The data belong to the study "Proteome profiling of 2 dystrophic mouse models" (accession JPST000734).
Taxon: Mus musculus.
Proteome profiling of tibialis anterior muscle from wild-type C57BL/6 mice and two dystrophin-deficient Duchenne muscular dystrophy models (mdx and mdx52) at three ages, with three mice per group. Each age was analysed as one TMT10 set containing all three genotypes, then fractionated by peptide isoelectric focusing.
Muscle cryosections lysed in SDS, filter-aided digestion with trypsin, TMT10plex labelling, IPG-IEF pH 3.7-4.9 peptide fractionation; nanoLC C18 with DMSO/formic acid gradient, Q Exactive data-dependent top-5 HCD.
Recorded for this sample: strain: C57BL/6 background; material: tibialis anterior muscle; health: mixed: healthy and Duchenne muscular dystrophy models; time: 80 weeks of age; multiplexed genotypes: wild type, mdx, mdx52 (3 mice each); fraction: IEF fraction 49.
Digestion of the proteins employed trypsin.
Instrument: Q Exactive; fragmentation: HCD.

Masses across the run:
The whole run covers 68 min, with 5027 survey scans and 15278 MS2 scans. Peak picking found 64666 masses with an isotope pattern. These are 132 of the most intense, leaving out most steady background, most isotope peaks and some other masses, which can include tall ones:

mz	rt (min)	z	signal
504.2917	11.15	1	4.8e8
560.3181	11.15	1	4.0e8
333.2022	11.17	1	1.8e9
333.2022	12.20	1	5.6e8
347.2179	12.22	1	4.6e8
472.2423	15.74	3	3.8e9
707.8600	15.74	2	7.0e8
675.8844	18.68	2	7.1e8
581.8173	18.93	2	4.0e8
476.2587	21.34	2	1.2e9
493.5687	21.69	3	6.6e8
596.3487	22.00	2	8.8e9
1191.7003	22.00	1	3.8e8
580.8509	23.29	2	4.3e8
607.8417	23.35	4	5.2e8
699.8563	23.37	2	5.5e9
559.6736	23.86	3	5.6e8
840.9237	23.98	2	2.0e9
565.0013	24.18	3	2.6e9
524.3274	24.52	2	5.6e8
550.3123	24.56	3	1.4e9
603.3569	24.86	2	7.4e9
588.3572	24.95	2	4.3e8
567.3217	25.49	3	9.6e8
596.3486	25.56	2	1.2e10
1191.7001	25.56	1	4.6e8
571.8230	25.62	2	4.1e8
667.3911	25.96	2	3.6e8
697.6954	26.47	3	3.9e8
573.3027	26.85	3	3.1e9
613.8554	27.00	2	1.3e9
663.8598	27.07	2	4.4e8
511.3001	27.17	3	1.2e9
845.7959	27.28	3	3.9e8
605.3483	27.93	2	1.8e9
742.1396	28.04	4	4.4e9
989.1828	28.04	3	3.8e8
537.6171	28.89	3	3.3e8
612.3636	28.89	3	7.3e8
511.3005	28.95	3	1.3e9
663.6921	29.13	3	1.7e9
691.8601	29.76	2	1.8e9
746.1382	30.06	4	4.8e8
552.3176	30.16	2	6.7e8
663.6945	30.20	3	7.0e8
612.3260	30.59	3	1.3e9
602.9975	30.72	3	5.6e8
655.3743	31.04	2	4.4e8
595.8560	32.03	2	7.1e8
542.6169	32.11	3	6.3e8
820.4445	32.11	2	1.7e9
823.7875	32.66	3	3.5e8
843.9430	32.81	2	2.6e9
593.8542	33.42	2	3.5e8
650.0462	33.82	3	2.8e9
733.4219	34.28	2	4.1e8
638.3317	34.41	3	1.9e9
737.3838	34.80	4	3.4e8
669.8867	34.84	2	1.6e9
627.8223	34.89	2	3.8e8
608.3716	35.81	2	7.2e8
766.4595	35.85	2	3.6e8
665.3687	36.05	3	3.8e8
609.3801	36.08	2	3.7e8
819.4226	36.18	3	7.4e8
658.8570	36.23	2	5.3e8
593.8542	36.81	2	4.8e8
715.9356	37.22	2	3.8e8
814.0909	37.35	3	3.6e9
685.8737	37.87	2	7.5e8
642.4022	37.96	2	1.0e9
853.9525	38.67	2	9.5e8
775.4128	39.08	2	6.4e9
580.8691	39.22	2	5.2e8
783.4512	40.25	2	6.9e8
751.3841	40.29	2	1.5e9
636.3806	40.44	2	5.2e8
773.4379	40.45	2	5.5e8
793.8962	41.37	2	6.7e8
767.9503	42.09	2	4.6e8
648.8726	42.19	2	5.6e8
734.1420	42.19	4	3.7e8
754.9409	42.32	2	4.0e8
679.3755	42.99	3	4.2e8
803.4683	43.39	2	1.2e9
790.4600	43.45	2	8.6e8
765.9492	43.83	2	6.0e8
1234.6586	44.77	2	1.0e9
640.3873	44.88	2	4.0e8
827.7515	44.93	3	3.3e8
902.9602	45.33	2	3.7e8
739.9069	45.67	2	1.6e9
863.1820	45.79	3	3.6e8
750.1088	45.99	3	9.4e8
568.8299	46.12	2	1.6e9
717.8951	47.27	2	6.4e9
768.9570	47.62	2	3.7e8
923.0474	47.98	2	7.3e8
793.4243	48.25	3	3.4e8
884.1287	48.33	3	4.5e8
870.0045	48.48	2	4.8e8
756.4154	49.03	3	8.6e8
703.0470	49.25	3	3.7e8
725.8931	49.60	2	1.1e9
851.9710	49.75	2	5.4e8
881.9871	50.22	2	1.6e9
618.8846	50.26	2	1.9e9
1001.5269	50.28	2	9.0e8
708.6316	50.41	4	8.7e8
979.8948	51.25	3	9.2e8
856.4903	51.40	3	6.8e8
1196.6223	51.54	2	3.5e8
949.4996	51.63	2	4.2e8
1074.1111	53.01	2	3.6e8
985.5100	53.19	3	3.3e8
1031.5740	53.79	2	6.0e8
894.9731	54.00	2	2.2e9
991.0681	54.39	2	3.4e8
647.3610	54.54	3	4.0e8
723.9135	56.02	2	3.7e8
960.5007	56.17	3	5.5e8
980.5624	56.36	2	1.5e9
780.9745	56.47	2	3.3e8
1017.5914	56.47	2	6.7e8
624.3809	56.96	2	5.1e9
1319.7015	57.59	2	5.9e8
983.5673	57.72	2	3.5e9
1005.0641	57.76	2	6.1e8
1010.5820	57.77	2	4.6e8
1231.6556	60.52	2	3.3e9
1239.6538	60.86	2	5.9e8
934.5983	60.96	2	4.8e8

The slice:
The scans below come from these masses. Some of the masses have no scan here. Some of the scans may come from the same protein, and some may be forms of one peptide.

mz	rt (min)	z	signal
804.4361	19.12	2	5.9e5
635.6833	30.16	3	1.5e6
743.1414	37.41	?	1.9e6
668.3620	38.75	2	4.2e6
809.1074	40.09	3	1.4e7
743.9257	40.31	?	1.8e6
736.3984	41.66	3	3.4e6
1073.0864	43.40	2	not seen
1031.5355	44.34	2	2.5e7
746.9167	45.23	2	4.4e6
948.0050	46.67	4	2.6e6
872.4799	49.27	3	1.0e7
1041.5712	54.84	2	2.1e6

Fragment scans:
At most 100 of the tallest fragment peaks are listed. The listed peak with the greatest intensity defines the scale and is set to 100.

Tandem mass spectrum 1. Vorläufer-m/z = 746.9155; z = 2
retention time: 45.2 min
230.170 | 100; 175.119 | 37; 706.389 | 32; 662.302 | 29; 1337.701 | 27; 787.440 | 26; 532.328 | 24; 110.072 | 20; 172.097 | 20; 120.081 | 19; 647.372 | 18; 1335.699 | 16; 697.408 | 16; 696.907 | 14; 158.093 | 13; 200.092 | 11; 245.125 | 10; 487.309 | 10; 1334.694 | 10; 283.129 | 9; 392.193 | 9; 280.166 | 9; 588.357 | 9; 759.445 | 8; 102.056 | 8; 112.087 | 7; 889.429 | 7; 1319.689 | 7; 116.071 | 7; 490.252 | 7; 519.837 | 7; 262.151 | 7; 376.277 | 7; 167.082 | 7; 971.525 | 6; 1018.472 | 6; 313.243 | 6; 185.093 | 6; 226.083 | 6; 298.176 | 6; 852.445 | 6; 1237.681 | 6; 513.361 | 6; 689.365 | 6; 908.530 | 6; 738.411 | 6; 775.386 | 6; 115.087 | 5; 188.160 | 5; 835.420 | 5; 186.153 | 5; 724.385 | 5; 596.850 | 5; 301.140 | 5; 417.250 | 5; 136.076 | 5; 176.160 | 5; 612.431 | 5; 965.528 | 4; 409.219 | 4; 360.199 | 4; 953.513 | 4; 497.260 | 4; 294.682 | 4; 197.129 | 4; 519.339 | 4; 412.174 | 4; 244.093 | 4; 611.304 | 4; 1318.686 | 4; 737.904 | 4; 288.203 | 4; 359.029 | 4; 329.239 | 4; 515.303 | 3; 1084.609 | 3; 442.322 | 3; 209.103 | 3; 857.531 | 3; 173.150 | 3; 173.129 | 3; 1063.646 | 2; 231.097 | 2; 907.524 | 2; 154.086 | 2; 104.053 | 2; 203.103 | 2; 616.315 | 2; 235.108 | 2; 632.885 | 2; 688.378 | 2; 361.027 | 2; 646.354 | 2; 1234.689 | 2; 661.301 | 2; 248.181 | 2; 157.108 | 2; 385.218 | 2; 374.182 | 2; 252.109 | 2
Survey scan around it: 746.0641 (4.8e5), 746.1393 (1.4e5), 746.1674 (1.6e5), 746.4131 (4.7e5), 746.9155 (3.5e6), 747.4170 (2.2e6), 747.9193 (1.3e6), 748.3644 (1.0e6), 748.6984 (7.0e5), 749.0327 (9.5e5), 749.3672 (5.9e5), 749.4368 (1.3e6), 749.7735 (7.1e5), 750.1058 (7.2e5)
Leading candidate: (+229.16)-VTEK(+100.02)PSIFSR (90%)
Fragment matches: y1 (175.12), y2 (262.15), y3 (409.22), y6 (706.39), b1 (329.24), b4 (787.44), b6 (971.53), b7 (1084.61), y1-H2O (157.11), y1-NH3 (158.09), y2-NH3 (245.13), y3-NH3 (392.19), y6-H2O (688.38), y6-NH3 (689.37), b6-H2O (953.51), a4 (759.45), parent-H2O²⁺ (737.90), PSI-H2O internal (280.17), PSI internal (298.18), E immonium (102.06), R-NH3 immonium (112.09), F immonium (120.08), whole tag (230.17), parent-H2O²⁺ isotope (738.41)

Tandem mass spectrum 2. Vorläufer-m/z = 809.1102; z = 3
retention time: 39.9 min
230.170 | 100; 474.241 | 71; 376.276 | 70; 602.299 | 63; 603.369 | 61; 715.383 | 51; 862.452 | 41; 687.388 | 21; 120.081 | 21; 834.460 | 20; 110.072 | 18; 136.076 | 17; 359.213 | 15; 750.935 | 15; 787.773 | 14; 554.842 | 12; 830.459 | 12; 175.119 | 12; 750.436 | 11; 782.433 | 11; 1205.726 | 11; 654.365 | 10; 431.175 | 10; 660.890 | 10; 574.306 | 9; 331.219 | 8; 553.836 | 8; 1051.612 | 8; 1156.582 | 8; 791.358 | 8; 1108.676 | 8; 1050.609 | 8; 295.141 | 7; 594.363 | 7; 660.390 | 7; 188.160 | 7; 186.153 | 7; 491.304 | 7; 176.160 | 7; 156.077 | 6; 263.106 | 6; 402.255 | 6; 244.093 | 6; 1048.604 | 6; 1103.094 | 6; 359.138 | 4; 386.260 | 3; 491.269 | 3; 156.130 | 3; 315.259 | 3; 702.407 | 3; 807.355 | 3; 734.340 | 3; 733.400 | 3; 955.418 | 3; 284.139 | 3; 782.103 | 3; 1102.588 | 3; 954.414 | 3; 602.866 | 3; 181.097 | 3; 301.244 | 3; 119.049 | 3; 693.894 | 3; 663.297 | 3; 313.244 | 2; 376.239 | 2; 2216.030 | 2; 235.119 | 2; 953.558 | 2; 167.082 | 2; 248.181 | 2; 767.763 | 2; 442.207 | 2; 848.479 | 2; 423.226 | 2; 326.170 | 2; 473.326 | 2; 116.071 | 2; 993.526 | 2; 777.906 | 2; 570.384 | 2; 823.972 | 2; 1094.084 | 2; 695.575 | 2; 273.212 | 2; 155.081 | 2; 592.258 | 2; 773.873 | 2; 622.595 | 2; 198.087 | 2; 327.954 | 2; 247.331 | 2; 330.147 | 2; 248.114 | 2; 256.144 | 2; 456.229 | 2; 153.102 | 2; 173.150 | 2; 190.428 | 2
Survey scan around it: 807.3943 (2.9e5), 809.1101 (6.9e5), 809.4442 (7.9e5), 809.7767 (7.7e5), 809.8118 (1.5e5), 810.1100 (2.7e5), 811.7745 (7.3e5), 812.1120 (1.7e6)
Leading candidate: (+229.16)-EDQIFPM(+15.99)NPPK(+229.16)YDK(+229.16) (99%)
Fragment matches: y1 (376.28), y2 (491.30), y3 (654.37), y5 (1108.68), y5²⁺ (554.84), y6 (1205.73), y6²⁺ (603.37), y7²⁺ (660.39), y9²⁺ (782.43), b1 (359.21), b2 (474.24), b3 (602.30), b4 (715.38), b5 (862.45), y6-H2O²⁺ (594.36), y9-CH4SO²⁺ (750.44), b2-H2O (456.23), b8-CH4SO (1156.58), a1 (331.22), a3 (574.31), a4 (687.39), a5 (834.46), parent-CH4SO³⁺ (787.77), DQ internal (244.09), PM(+15.99)N internal (359.14), PPK(+229.16)YD internal (830.46), F immonium (120.08), Y immonium (136.08), whole tag (230.17), y7²⁺ isotope (660.89), y9-CH4SO²⁺ isotope (750.94)

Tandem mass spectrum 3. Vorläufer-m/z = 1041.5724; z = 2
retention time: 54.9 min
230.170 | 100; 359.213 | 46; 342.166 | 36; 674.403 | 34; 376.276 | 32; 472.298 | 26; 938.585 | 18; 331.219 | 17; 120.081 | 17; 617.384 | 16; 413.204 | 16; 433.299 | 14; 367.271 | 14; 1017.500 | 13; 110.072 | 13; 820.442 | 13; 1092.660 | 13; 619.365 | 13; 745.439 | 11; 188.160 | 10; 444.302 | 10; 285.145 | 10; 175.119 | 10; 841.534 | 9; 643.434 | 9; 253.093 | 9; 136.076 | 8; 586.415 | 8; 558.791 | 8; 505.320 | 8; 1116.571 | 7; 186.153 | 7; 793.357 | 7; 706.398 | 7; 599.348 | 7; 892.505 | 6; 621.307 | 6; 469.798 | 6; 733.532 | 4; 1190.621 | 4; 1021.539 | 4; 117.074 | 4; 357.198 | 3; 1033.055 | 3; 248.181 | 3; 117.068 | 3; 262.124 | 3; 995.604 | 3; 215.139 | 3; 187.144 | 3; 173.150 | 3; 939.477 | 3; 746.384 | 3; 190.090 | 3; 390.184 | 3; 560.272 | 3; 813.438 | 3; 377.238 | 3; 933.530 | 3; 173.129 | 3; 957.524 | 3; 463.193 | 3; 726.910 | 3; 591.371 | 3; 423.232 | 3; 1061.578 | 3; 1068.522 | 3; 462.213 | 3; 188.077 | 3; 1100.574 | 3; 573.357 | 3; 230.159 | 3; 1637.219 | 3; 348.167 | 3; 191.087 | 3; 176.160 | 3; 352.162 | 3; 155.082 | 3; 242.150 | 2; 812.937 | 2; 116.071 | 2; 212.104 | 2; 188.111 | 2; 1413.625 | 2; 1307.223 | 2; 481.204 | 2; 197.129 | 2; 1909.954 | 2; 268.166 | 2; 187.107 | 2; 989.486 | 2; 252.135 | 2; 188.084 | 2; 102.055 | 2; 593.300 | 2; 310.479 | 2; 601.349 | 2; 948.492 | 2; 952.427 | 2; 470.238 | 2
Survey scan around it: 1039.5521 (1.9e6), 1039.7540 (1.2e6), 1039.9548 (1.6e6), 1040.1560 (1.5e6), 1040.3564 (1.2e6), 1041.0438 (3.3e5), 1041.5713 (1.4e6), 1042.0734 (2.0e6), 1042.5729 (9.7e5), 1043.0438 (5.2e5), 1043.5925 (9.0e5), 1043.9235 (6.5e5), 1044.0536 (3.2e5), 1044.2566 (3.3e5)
Leading candidate: (+229.16)-ELFSNLQEFAGPSGK(+229.16) (99%)
Fragment matches: y1 (376.28), y2 (433.30), y4 (617.38), y5 (674.40), y6 (745.44), y7 (892.51), y8 (1021.54), b1 (359.21), b2 (472.30), b3 (619.37), b4 (706.40), b5 (820.44), b6 (933.53), b7 (1061.58), b8 (1190.62), b3-H2O (601.35), a1 (331.22), a2 (444.30), a3 (591.37), parent-NH3²⁺ (1033.06), E immonium (102.06), F immonium (120.08), whole tag (230.17)

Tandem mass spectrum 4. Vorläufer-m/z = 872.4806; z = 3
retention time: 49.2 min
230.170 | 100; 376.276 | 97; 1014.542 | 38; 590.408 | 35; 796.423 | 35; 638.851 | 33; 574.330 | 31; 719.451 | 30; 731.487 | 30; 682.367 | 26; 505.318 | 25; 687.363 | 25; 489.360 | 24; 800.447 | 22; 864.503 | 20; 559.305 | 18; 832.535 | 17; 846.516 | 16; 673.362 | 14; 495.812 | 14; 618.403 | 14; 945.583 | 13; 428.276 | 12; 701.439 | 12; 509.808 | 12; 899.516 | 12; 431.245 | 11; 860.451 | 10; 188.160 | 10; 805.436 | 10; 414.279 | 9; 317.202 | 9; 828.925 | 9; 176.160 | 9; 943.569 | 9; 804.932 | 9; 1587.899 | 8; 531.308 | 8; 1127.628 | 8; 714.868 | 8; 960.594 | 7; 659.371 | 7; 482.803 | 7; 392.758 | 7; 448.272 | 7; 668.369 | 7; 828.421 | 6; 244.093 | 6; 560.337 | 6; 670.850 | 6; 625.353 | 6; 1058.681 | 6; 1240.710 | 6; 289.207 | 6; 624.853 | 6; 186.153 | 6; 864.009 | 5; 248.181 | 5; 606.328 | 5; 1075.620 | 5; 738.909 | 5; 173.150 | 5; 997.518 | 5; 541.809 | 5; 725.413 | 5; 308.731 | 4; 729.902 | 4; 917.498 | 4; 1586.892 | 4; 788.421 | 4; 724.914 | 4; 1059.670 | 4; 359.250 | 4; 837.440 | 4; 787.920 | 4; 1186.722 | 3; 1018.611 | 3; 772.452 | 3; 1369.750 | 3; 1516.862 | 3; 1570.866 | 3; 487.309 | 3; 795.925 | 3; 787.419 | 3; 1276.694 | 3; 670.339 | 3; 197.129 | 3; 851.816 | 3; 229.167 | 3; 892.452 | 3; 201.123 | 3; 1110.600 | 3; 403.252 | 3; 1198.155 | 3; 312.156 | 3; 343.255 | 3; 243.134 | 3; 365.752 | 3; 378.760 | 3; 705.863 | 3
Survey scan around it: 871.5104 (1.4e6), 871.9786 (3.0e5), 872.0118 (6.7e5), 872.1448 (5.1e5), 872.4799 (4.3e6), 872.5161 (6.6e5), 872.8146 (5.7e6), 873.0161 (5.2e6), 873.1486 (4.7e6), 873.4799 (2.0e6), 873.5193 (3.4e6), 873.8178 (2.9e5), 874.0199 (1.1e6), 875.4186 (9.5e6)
Leading candidate: (+229.16)-M(+15.99)K(+229.16)NAYEESLDQLETLK(+229.16) (99%)
Fragment matches: y1 (376.28), y2 (489.36), y3 (590.41), y4 (719.45), y5 (832.54), y6 (960.59), y7 (1075.62), b5²⁺ (541.81), b6²⁺ (606.33), b7²⁺ (670.85), b10²⁺ (828.42), b11²⁺ (892.45), y1-NH3 (359.25), y4-H2O (701.44), y6-NH3 (943.57), b5-CH4SO (1018.61), b7-CH4SO (1276.69), whole tag (230.17), b10²⁺ isotope (828.93)

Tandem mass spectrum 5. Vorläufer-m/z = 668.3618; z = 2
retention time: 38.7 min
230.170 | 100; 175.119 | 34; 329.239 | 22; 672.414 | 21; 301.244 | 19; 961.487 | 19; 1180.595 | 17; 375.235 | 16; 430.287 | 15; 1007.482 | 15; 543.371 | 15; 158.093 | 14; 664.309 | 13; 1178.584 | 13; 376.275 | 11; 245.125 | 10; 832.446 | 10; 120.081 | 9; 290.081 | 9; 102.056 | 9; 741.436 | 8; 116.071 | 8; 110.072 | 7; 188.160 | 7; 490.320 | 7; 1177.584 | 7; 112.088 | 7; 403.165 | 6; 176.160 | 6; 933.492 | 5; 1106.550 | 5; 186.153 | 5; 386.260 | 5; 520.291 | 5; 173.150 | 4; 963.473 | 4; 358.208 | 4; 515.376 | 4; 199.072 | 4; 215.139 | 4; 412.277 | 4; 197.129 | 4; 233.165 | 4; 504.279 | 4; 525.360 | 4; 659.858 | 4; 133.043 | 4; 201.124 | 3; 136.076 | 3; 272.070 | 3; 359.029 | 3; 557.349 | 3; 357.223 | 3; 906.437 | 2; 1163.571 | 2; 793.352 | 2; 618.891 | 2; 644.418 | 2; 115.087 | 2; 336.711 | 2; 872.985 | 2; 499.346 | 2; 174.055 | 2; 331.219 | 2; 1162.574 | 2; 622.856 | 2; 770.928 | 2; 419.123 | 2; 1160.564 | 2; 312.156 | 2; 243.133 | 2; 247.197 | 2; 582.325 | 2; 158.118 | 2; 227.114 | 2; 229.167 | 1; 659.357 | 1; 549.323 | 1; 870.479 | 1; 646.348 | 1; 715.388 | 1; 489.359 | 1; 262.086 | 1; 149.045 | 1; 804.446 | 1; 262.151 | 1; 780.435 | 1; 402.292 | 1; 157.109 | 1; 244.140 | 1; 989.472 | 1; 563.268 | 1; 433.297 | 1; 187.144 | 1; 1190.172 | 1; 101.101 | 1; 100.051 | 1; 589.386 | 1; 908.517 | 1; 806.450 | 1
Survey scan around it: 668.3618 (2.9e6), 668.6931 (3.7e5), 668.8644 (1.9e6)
Leading candidate: (+229.16)-VTLEC(+57.02)ELSR (99%)
Fragment matches: y1 (175.12), y2 (262.15), y3 (375.24), y4 (504.28), y5 (664.31), y6 (793.35), y7 (906.44), y8 (1007.48), b1 (329.24), b2 (430.29), b3 (543.37), b4 (672.41), b5 (832.45), b6 (961.49), y1-H2O (157.11), y1-NH3 (158.09), y2-H2O (244.14), y2-NH3 (245.13), y3-H2O (357.22), y3-NH3 (358.21), y8-H2O (989.47), b2-H2O (412.28), b3-H2O (525.36), a1 (301.24), a2 (402.29), a3 (515.38), a4 (644.42), a5 (804.45), a6 (933.49), parent-H2O²⁺ (659.36), TL-CO internal (187.14), TL-H2O internal (197.13), LS internal (201.12), TL internal (215.14), LE internal (243.13), EC(+57.02)-CO internal (262.09), EC(+57.02)-H2O internal (272.07), EC(+57.02) internal (290.08), LEC(+57.02) internal (403.17), EC(+57.02)E internal (419.12), E immonium (102.06), R-NH3 immonium (112.09), C(cam) immonium (133.04), whole tag (230.17)

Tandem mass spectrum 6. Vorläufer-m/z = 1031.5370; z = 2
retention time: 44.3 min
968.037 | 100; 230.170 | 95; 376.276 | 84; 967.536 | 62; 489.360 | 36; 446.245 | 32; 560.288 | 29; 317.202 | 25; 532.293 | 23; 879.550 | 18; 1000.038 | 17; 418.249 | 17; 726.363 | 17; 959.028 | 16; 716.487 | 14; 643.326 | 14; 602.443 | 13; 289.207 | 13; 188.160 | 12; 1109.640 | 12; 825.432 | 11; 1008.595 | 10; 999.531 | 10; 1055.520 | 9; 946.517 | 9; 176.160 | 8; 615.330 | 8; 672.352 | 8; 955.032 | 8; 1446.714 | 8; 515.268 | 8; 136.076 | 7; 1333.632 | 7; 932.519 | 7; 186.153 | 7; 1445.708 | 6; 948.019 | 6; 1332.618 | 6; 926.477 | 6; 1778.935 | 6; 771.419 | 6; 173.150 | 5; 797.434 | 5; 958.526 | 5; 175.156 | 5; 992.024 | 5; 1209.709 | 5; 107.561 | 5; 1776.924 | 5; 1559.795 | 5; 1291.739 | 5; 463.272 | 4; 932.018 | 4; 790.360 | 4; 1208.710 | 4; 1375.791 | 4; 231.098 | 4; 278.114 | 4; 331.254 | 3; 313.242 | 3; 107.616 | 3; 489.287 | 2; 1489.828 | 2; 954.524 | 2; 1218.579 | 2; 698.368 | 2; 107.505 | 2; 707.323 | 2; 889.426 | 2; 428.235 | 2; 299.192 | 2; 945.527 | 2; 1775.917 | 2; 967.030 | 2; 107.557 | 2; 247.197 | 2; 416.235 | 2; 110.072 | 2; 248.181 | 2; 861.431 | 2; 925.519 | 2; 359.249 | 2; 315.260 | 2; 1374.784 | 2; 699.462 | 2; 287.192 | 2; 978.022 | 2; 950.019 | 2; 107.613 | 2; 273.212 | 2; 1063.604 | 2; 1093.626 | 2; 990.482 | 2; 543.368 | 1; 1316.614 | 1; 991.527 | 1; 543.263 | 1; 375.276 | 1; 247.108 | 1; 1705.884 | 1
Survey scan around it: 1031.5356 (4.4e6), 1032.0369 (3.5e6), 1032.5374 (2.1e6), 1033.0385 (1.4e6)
Leading candidate: (+229.16)-SENM(+15.99)M(+15.99)VTEYNLLK(+229.16) (99%)
Fragment matches: y1 (376.28), y2 (489.36), y3 (602.44), y4 (716.49), y5 (879.55), y6 (1008.60), y7 (1109.64), y8 (1208.71), b1 (317.20), b2 (446.25), b3 (560.29), b4 (707.32), y1-NH3 (359.25), y4-NH3 (699.46), y9-CH4SO (1291.74), b2-H2O (428.24), b3-NH3 (543.26), b4-CH4SO (643.33), b5-CH4SO (790.36), b6-CH4SO (889.43), b7-CH4SO (990.48), a1 (289.21), a2 (418.25), a3 (532.29), parent-CH4SO²⁺ (999.53), Y immonium (136.08), whole tag (230.17), parent-CH4SO²⁺ isotope (1000.04), y8 isotope (1209.71)

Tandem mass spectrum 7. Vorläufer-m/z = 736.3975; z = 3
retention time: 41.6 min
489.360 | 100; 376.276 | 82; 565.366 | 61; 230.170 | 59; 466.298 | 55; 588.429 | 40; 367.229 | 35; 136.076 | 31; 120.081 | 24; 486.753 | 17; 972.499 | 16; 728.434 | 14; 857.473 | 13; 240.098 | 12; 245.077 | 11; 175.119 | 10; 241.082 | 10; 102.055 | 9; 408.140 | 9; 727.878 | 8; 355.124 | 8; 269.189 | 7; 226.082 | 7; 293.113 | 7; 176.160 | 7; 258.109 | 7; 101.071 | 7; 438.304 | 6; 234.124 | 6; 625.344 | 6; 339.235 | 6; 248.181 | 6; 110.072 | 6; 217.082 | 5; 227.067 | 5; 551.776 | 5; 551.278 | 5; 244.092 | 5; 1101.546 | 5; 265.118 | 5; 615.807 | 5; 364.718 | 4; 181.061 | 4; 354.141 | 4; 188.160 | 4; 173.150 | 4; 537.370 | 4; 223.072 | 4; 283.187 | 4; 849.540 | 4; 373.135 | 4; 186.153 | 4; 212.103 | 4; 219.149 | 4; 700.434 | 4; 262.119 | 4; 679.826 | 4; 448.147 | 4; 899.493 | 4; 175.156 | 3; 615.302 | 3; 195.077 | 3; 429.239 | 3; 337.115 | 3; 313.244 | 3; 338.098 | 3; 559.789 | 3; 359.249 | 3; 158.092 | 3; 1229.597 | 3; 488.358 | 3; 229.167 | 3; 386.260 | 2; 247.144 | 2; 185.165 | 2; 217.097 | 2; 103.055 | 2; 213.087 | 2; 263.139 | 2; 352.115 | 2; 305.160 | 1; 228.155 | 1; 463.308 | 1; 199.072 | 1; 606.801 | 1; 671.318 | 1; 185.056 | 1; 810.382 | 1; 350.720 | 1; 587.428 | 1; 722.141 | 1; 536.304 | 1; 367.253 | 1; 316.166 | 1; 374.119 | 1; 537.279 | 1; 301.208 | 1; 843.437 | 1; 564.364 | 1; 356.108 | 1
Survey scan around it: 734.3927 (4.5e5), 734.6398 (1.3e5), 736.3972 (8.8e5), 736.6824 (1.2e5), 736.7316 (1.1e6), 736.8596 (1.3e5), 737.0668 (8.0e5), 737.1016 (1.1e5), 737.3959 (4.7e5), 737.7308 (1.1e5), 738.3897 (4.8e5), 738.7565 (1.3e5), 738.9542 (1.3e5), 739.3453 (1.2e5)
Leading candidate: (+229.16)-HVVYEDEQENFVLK(+229.16) (99%)
Fragment matches: y1 (376.28), y2 (489.36), y3 (588.43), y5 (849.54), b1 (367.23), b2 (466.30), b3 (565.37), b3²⁺ (283.19), b4 (728.43), b4²⁺ (364.72), b5 (857.47), b5²⁺ (429.24), b6 (972.50), b6²⁺ (486.75), b7 (1101.55), b7²⁺ (551.28), b8 (1229.60), b8²⁺ (615.30), b9²⁺ (679.83), b11²⁺ (810.38), y1-NH3 (359.25), b9-NH3²⁺ (671.32), a1 (339.24), a2 (438.30), a3 (537.37), a4 (700.43), ED-CO internal (217.08), FV-CO internal (219.15), EN-H2O internal (226.08), ED-H2O internal (227.07), NF-CO internal (234.12), EQ-H2O internal (240.10), EN internal (244.09), ED internal (245.08), FV internal (247.14), EQ internal (258.11), NF internal (262.12), VY internal (263.14), YE-CO internal (265.12), YE internal (293.11), DEQ-H2O internal (355.12), EDE-H2O internal (356.11), DEQ internal (373.14), EDE internal (374.12), YED internal (408.14), Q immonium (101.07), E immonium (102.06), H immonium (110.07), F immonium (120.08), Y immonium (136.08), whole tag (230.17), b7²⁺ isotope (551.78), b8²⁺ isotope (615.81)

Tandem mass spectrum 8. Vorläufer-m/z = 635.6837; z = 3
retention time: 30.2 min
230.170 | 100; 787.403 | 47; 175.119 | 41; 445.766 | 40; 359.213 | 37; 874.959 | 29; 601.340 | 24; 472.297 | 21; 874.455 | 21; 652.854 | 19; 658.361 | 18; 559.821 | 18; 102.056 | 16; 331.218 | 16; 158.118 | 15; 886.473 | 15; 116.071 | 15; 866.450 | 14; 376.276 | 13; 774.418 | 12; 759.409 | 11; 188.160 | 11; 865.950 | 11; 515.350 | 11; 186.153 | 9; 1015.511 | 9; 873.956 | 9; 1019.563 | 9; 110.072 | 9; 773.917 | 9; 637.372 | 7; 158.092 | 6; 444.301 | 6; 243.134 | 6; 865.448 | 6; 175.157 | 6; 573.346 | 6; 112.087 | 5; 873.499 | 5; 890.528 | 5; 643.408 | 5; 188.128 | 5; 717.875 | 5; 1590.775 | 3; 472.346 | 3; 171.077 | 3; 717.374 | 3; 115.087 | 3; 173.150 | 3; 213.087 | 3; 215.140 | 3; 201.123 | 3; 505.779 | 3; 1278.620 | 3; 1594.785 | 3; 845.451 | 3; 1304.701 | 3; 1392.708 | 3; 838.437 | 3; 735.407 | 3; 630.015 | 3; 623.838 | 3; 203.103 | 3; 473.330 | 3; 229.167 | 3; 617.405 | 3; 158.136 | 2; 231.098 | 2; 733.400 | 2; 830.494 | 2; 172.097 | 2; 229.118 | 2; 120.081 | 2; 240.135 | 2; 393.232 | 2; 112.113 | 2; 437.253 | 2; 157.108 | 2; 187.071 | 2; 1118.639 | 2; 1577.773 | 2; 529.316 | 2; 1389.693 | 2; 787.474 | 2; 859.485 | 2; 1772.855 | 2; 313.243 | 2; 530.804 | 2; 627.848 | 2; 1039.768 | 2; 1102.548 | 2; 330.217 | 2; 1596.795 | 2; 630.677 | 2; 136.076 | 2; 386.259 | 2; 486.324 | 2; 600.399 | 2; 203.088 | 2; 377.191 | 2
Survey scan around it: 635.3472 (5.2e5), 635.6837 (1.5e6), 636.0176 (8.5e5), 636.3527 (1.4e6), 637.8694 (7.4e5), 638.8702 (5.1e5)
Leading candidate: (+229.16)-ELEGEVESE(+14.02)QK(+229.16)R (90%)
Fragment matches: y1 (175.12), y5 (890.53), y5²⁺ (445.77), y6 (1019.56), y7 (1118.64), y7²⁺ (559.82), y9 (1304.70), y9²⁺ (652.85), y10²⁺ (717.37), y11²⁺ (773.92), b1 (359.21), b2 (472.30), b3 (601.34), b4 (658.36), b5 (787.40), b6 (886.47), b7 (1015.51), b8 (1102.55), y1-H2O (157.11), y1-NH3 (158.09), y2-NH3 (515.35), y3-NH3 (643.41), y5-NH3 (873.50), y5-NH3²⁺ (437.25), a1 (331.22), a2 (444.30), a3 (573.35), a5 (759.41), EG internal (187.07), EV-CO internal (201.12), SE(+14.02)-CO internal (203.10), SE(+14.02)-H2O internal (213.09), LE-CO internal (215.14), EV internal (229.12), SE(+14.02) internal (231.10), LE internal (243.13), QK(+229.16) internal (486.32), E immonium (102.06), R-NH3 immonium (112.09), whole tag (230.17), y10²⁺ isotope (717.88), y11²⁺ isotope (774.42)

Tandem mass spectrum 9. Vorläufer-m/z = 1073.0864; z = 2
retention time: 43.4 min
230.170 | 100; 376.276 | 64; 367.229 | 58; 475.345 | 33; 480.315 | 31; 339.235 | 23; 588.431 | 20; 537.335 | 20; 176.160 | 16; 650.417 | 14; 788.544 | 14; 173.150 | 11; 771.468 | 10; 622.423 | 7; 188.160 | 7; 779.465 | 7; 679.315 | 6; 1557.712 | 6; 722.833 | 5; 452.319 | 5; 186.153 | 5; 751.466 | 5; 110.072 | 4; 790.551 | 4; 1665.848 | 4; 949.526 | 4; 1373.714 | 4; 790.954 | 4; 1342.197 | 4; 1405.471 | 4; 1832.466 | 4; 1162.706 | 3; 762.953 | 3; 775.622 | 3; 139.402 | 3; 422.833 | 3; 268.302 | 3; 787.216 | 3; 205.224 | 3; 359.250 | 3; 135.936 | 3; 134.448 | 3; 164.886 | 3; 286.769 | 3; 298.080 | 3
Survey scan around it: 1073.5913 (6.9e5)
Leading candidate: (+229.16)-HLGLESTC(+57.02)DDSIIVK(+229.16) (99%)
Fragment matches: y1 (376.28), y2 (475.35), y3 (588.43), y5 (788.54), y13 (1665.85), b1 (367.23), b2 (480.32), b3 (537.34), b4 (650.42), b5 (779.47), b10²⁺ (679.32), b11²⁺ (722.83), y1-NH3 (359.25), b7-H2O (949.53), a1 (339.24), a2 (452.32), a4 (622.42), a5 (751.47), H immonium (110.07), whole tag (230.17)

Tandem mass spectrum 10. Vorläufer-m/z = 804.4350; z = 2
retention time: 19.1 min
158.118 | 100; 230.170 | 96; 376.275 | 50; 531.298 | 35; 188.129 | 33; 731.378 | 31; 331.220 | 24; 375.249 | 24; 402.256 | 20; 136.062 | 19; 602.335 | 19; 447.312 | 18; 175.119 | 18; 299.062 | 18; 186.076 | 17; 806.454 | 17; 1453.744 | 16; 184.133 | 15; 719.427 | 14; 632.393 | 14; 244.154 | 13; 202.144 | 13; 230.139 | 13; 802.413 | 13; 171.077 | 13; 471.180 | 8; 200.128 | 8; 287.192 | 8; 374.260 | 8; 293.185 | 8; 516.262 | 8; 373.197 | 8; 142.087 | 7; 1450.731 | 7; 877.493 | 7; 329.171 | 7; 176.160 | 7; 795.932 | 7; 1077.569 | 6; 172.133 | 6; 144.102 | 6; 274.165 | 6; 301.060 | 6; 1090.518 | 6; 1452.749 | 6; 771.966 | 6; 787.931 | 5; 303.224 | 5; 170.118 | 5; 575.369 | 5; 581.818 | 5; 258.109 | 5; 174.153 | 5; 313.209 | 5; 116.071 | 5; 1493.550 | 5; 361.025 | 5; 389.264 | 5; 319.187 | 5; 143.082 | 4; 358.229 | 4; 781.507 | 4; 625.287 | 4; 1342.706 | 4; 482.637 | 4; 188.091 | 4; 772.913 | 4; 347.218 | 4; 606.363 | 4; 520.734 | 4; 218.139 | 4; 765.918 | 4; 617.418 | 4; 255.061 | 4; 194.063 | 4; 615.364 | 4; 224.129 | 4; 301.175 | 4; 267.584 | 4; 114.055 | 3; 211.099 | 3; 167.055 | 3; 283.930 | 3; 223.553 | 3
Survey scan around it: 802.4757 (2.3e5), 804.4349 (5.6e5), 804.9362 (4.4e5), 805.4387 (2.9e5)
Leading candidate: (+229.16)-TAEAEASSGGAAK(+229.16) (99%)
Fragment matches: y1 (376.28), y2 (447.31), y4 (575.37), y5 (632.39), y6 (719.43), y7 (806.45), y8 (877.49), y10 (1077.57), b1 (331.22), b2 (402.26), b3 (531.30), b4 (602.34), b5 (731.38), b6 (802.41), b10 (1090.52), y5-NH3 (615.36), a1 (303.22), a2 (374.26), parent-NH3²⁺ (795.93), whole tag (230.17)

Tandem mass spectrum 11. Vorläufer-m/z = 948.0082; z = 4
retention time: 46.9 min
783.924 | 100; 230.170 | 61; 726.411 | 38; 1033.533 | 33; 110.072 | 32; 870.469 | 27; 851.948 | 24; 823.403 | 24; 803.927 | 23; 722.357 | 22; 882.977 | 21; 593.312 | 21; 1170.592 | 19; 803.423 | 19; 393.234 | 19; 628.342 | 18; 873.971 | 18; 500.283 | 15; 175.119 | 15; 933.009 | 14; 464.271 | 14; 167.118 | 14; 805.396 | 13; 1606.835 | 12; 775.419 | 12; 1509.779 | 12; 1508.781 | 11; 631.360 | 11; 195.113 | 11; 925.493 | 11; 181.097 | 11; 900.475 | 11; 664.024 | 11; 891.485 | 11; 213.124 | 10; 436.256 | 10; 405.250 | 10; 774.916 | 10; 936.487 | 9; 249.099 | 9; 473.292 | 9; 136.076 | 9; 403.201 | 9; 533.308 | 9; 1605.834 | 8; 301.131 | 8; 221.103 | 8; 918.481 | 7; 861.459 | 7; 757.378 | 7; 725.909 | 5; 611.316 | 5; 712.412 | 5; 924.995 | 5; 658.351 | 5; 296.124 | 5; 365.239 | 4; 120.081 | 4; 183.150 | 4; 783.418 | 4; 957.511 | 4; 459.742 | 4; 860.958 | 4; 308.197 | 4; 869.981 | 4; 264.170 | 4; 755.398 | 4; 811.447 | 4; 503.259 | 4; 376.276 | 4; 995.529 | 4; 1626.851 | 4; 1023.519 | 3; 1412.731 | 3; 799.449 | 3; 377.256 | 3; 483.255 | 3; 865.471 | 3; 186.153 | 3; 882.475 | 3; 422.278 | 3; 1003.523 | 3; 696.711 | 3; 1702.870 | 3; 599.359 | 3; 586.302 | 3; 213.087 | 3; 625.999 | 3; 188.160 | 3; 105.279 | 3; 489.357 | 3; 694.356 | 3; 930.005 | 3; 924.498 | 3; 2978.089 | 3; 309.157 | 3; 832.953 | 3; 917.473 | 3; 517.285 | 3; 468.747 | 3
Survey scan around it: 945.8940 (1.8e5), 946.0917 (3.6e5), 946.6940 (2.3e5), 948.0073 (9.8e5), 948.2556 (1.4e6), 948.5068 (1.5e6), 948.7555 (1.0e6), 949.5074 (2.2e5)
Leading candidate: (+229.16)-YAEETLSAK(+229.16)DPTQPPPPPLQHYLEQPVER (99%)
Fragment matches: y1 (175.12), y4 (500.28), y5 (628.34), y6 (757.38), y7 (870.47), y8 (1033.53), y9 (1170.59), y12 (1508.78), y13 (1605.83), y13²⁺ (803.42), y14²⁺ (851.95), y15²⁺ (900.48), b1 (393.23), b2 (464.27), b3 (593.31), b4 (722.36), b5 (823.40), b6 (936.49), b7 (1023.52), b9²⁺ (726.41), b10²⁺ (783.92), b12²⁺ (882.98), b14²⁺ (995.53), y4-NH3 (483.26), y5-NH3 (611.32), b5-H2O (805.40), b6-H2O (918.48), b10-H2O²⁺ (774.92), b12-H2O²⁺ (873.97), a1 (365.24), a4 (694.36), PP-CO internal (167.12), PP internal (195.11), DP internal (213.09), HY internal (301.13), PPL internal (308.20), PPPL internal (405.25), PPLQ internal (436.26), K(+229.16)D internal (473.29), PPPLQ internal (533.31), PPPPPL internal (599.36), SAK(+229.16)D internal (631.36), H immonium (110.07), Y immonium (136.08), whole tag (230.17), b10-H2O²⁺ isotope (775.42), y13²⁺ isotope (803.93), y12 isotope (1509.78), y13 isotope (1606.84)

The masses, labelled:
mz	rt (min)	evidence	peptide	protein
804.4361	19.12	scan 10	(+229.16)-TAEAEASSGGAAK(+229.16)	Myh2
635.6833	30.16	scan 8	(+229.16)-ELEGEVESE(+14.02)QK(+229.16)R	Myh2
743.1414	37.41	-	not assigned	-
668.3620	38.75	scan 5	(+229.16)-VTLEC(+57.02)ELSR	Obscn
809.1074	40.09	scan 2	(+229.16)-EDQIFPM(+15.99)NPPK(+229.16)YDK(+229.16)	Myh2
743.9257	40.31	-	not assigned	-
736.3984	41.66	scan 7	(+229.16)-HVVYEDEQENFVLK(+229.16)	Obscn
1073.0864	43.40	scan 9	(+229.16)-HLGLESTC(+57.02)DDSIIVK(+229.16)	Hk2
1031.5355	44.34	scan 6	(+229.16)-SENM(+15.99)M(+15.99)VTEYNLLK(+229.16)	Obscn
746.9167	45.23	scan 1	(+229.16)-VTEK(+100.02)PSIFSR	Obscn
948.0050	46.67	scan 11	(+229.16)-YAEETLSAK(+229.16)DPTQPPPPPLQHYLEQPVER	Obscn
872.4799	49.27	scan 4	(+229.16)-M(+15.99)K(+229.16)NAYEESLDQLETLK(+229.16)	Myh2
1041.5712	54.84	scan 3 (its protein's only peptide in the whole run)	(+229.16)-ELFSNLQEFAGPSGK(+229.16)	Methig1 (rests on one peptide)

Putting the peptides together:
- Scans 1, 5, 6, 7 and 11: 5 peptides of Obscurin (Obscn, A2AAJ9). These scans cover residues 282-295, 2616-2624, 3523-3532, 6756-6784 and 8712-8724 of its 8886 residues.
- Scans 2, 4, 8 and 10: 4 peptides of Myosin-2 (Myh2, G3UW82). These scans cover residues 74-87, 629-641, 1491-1506 and 1828-1839 of its 1942 residues.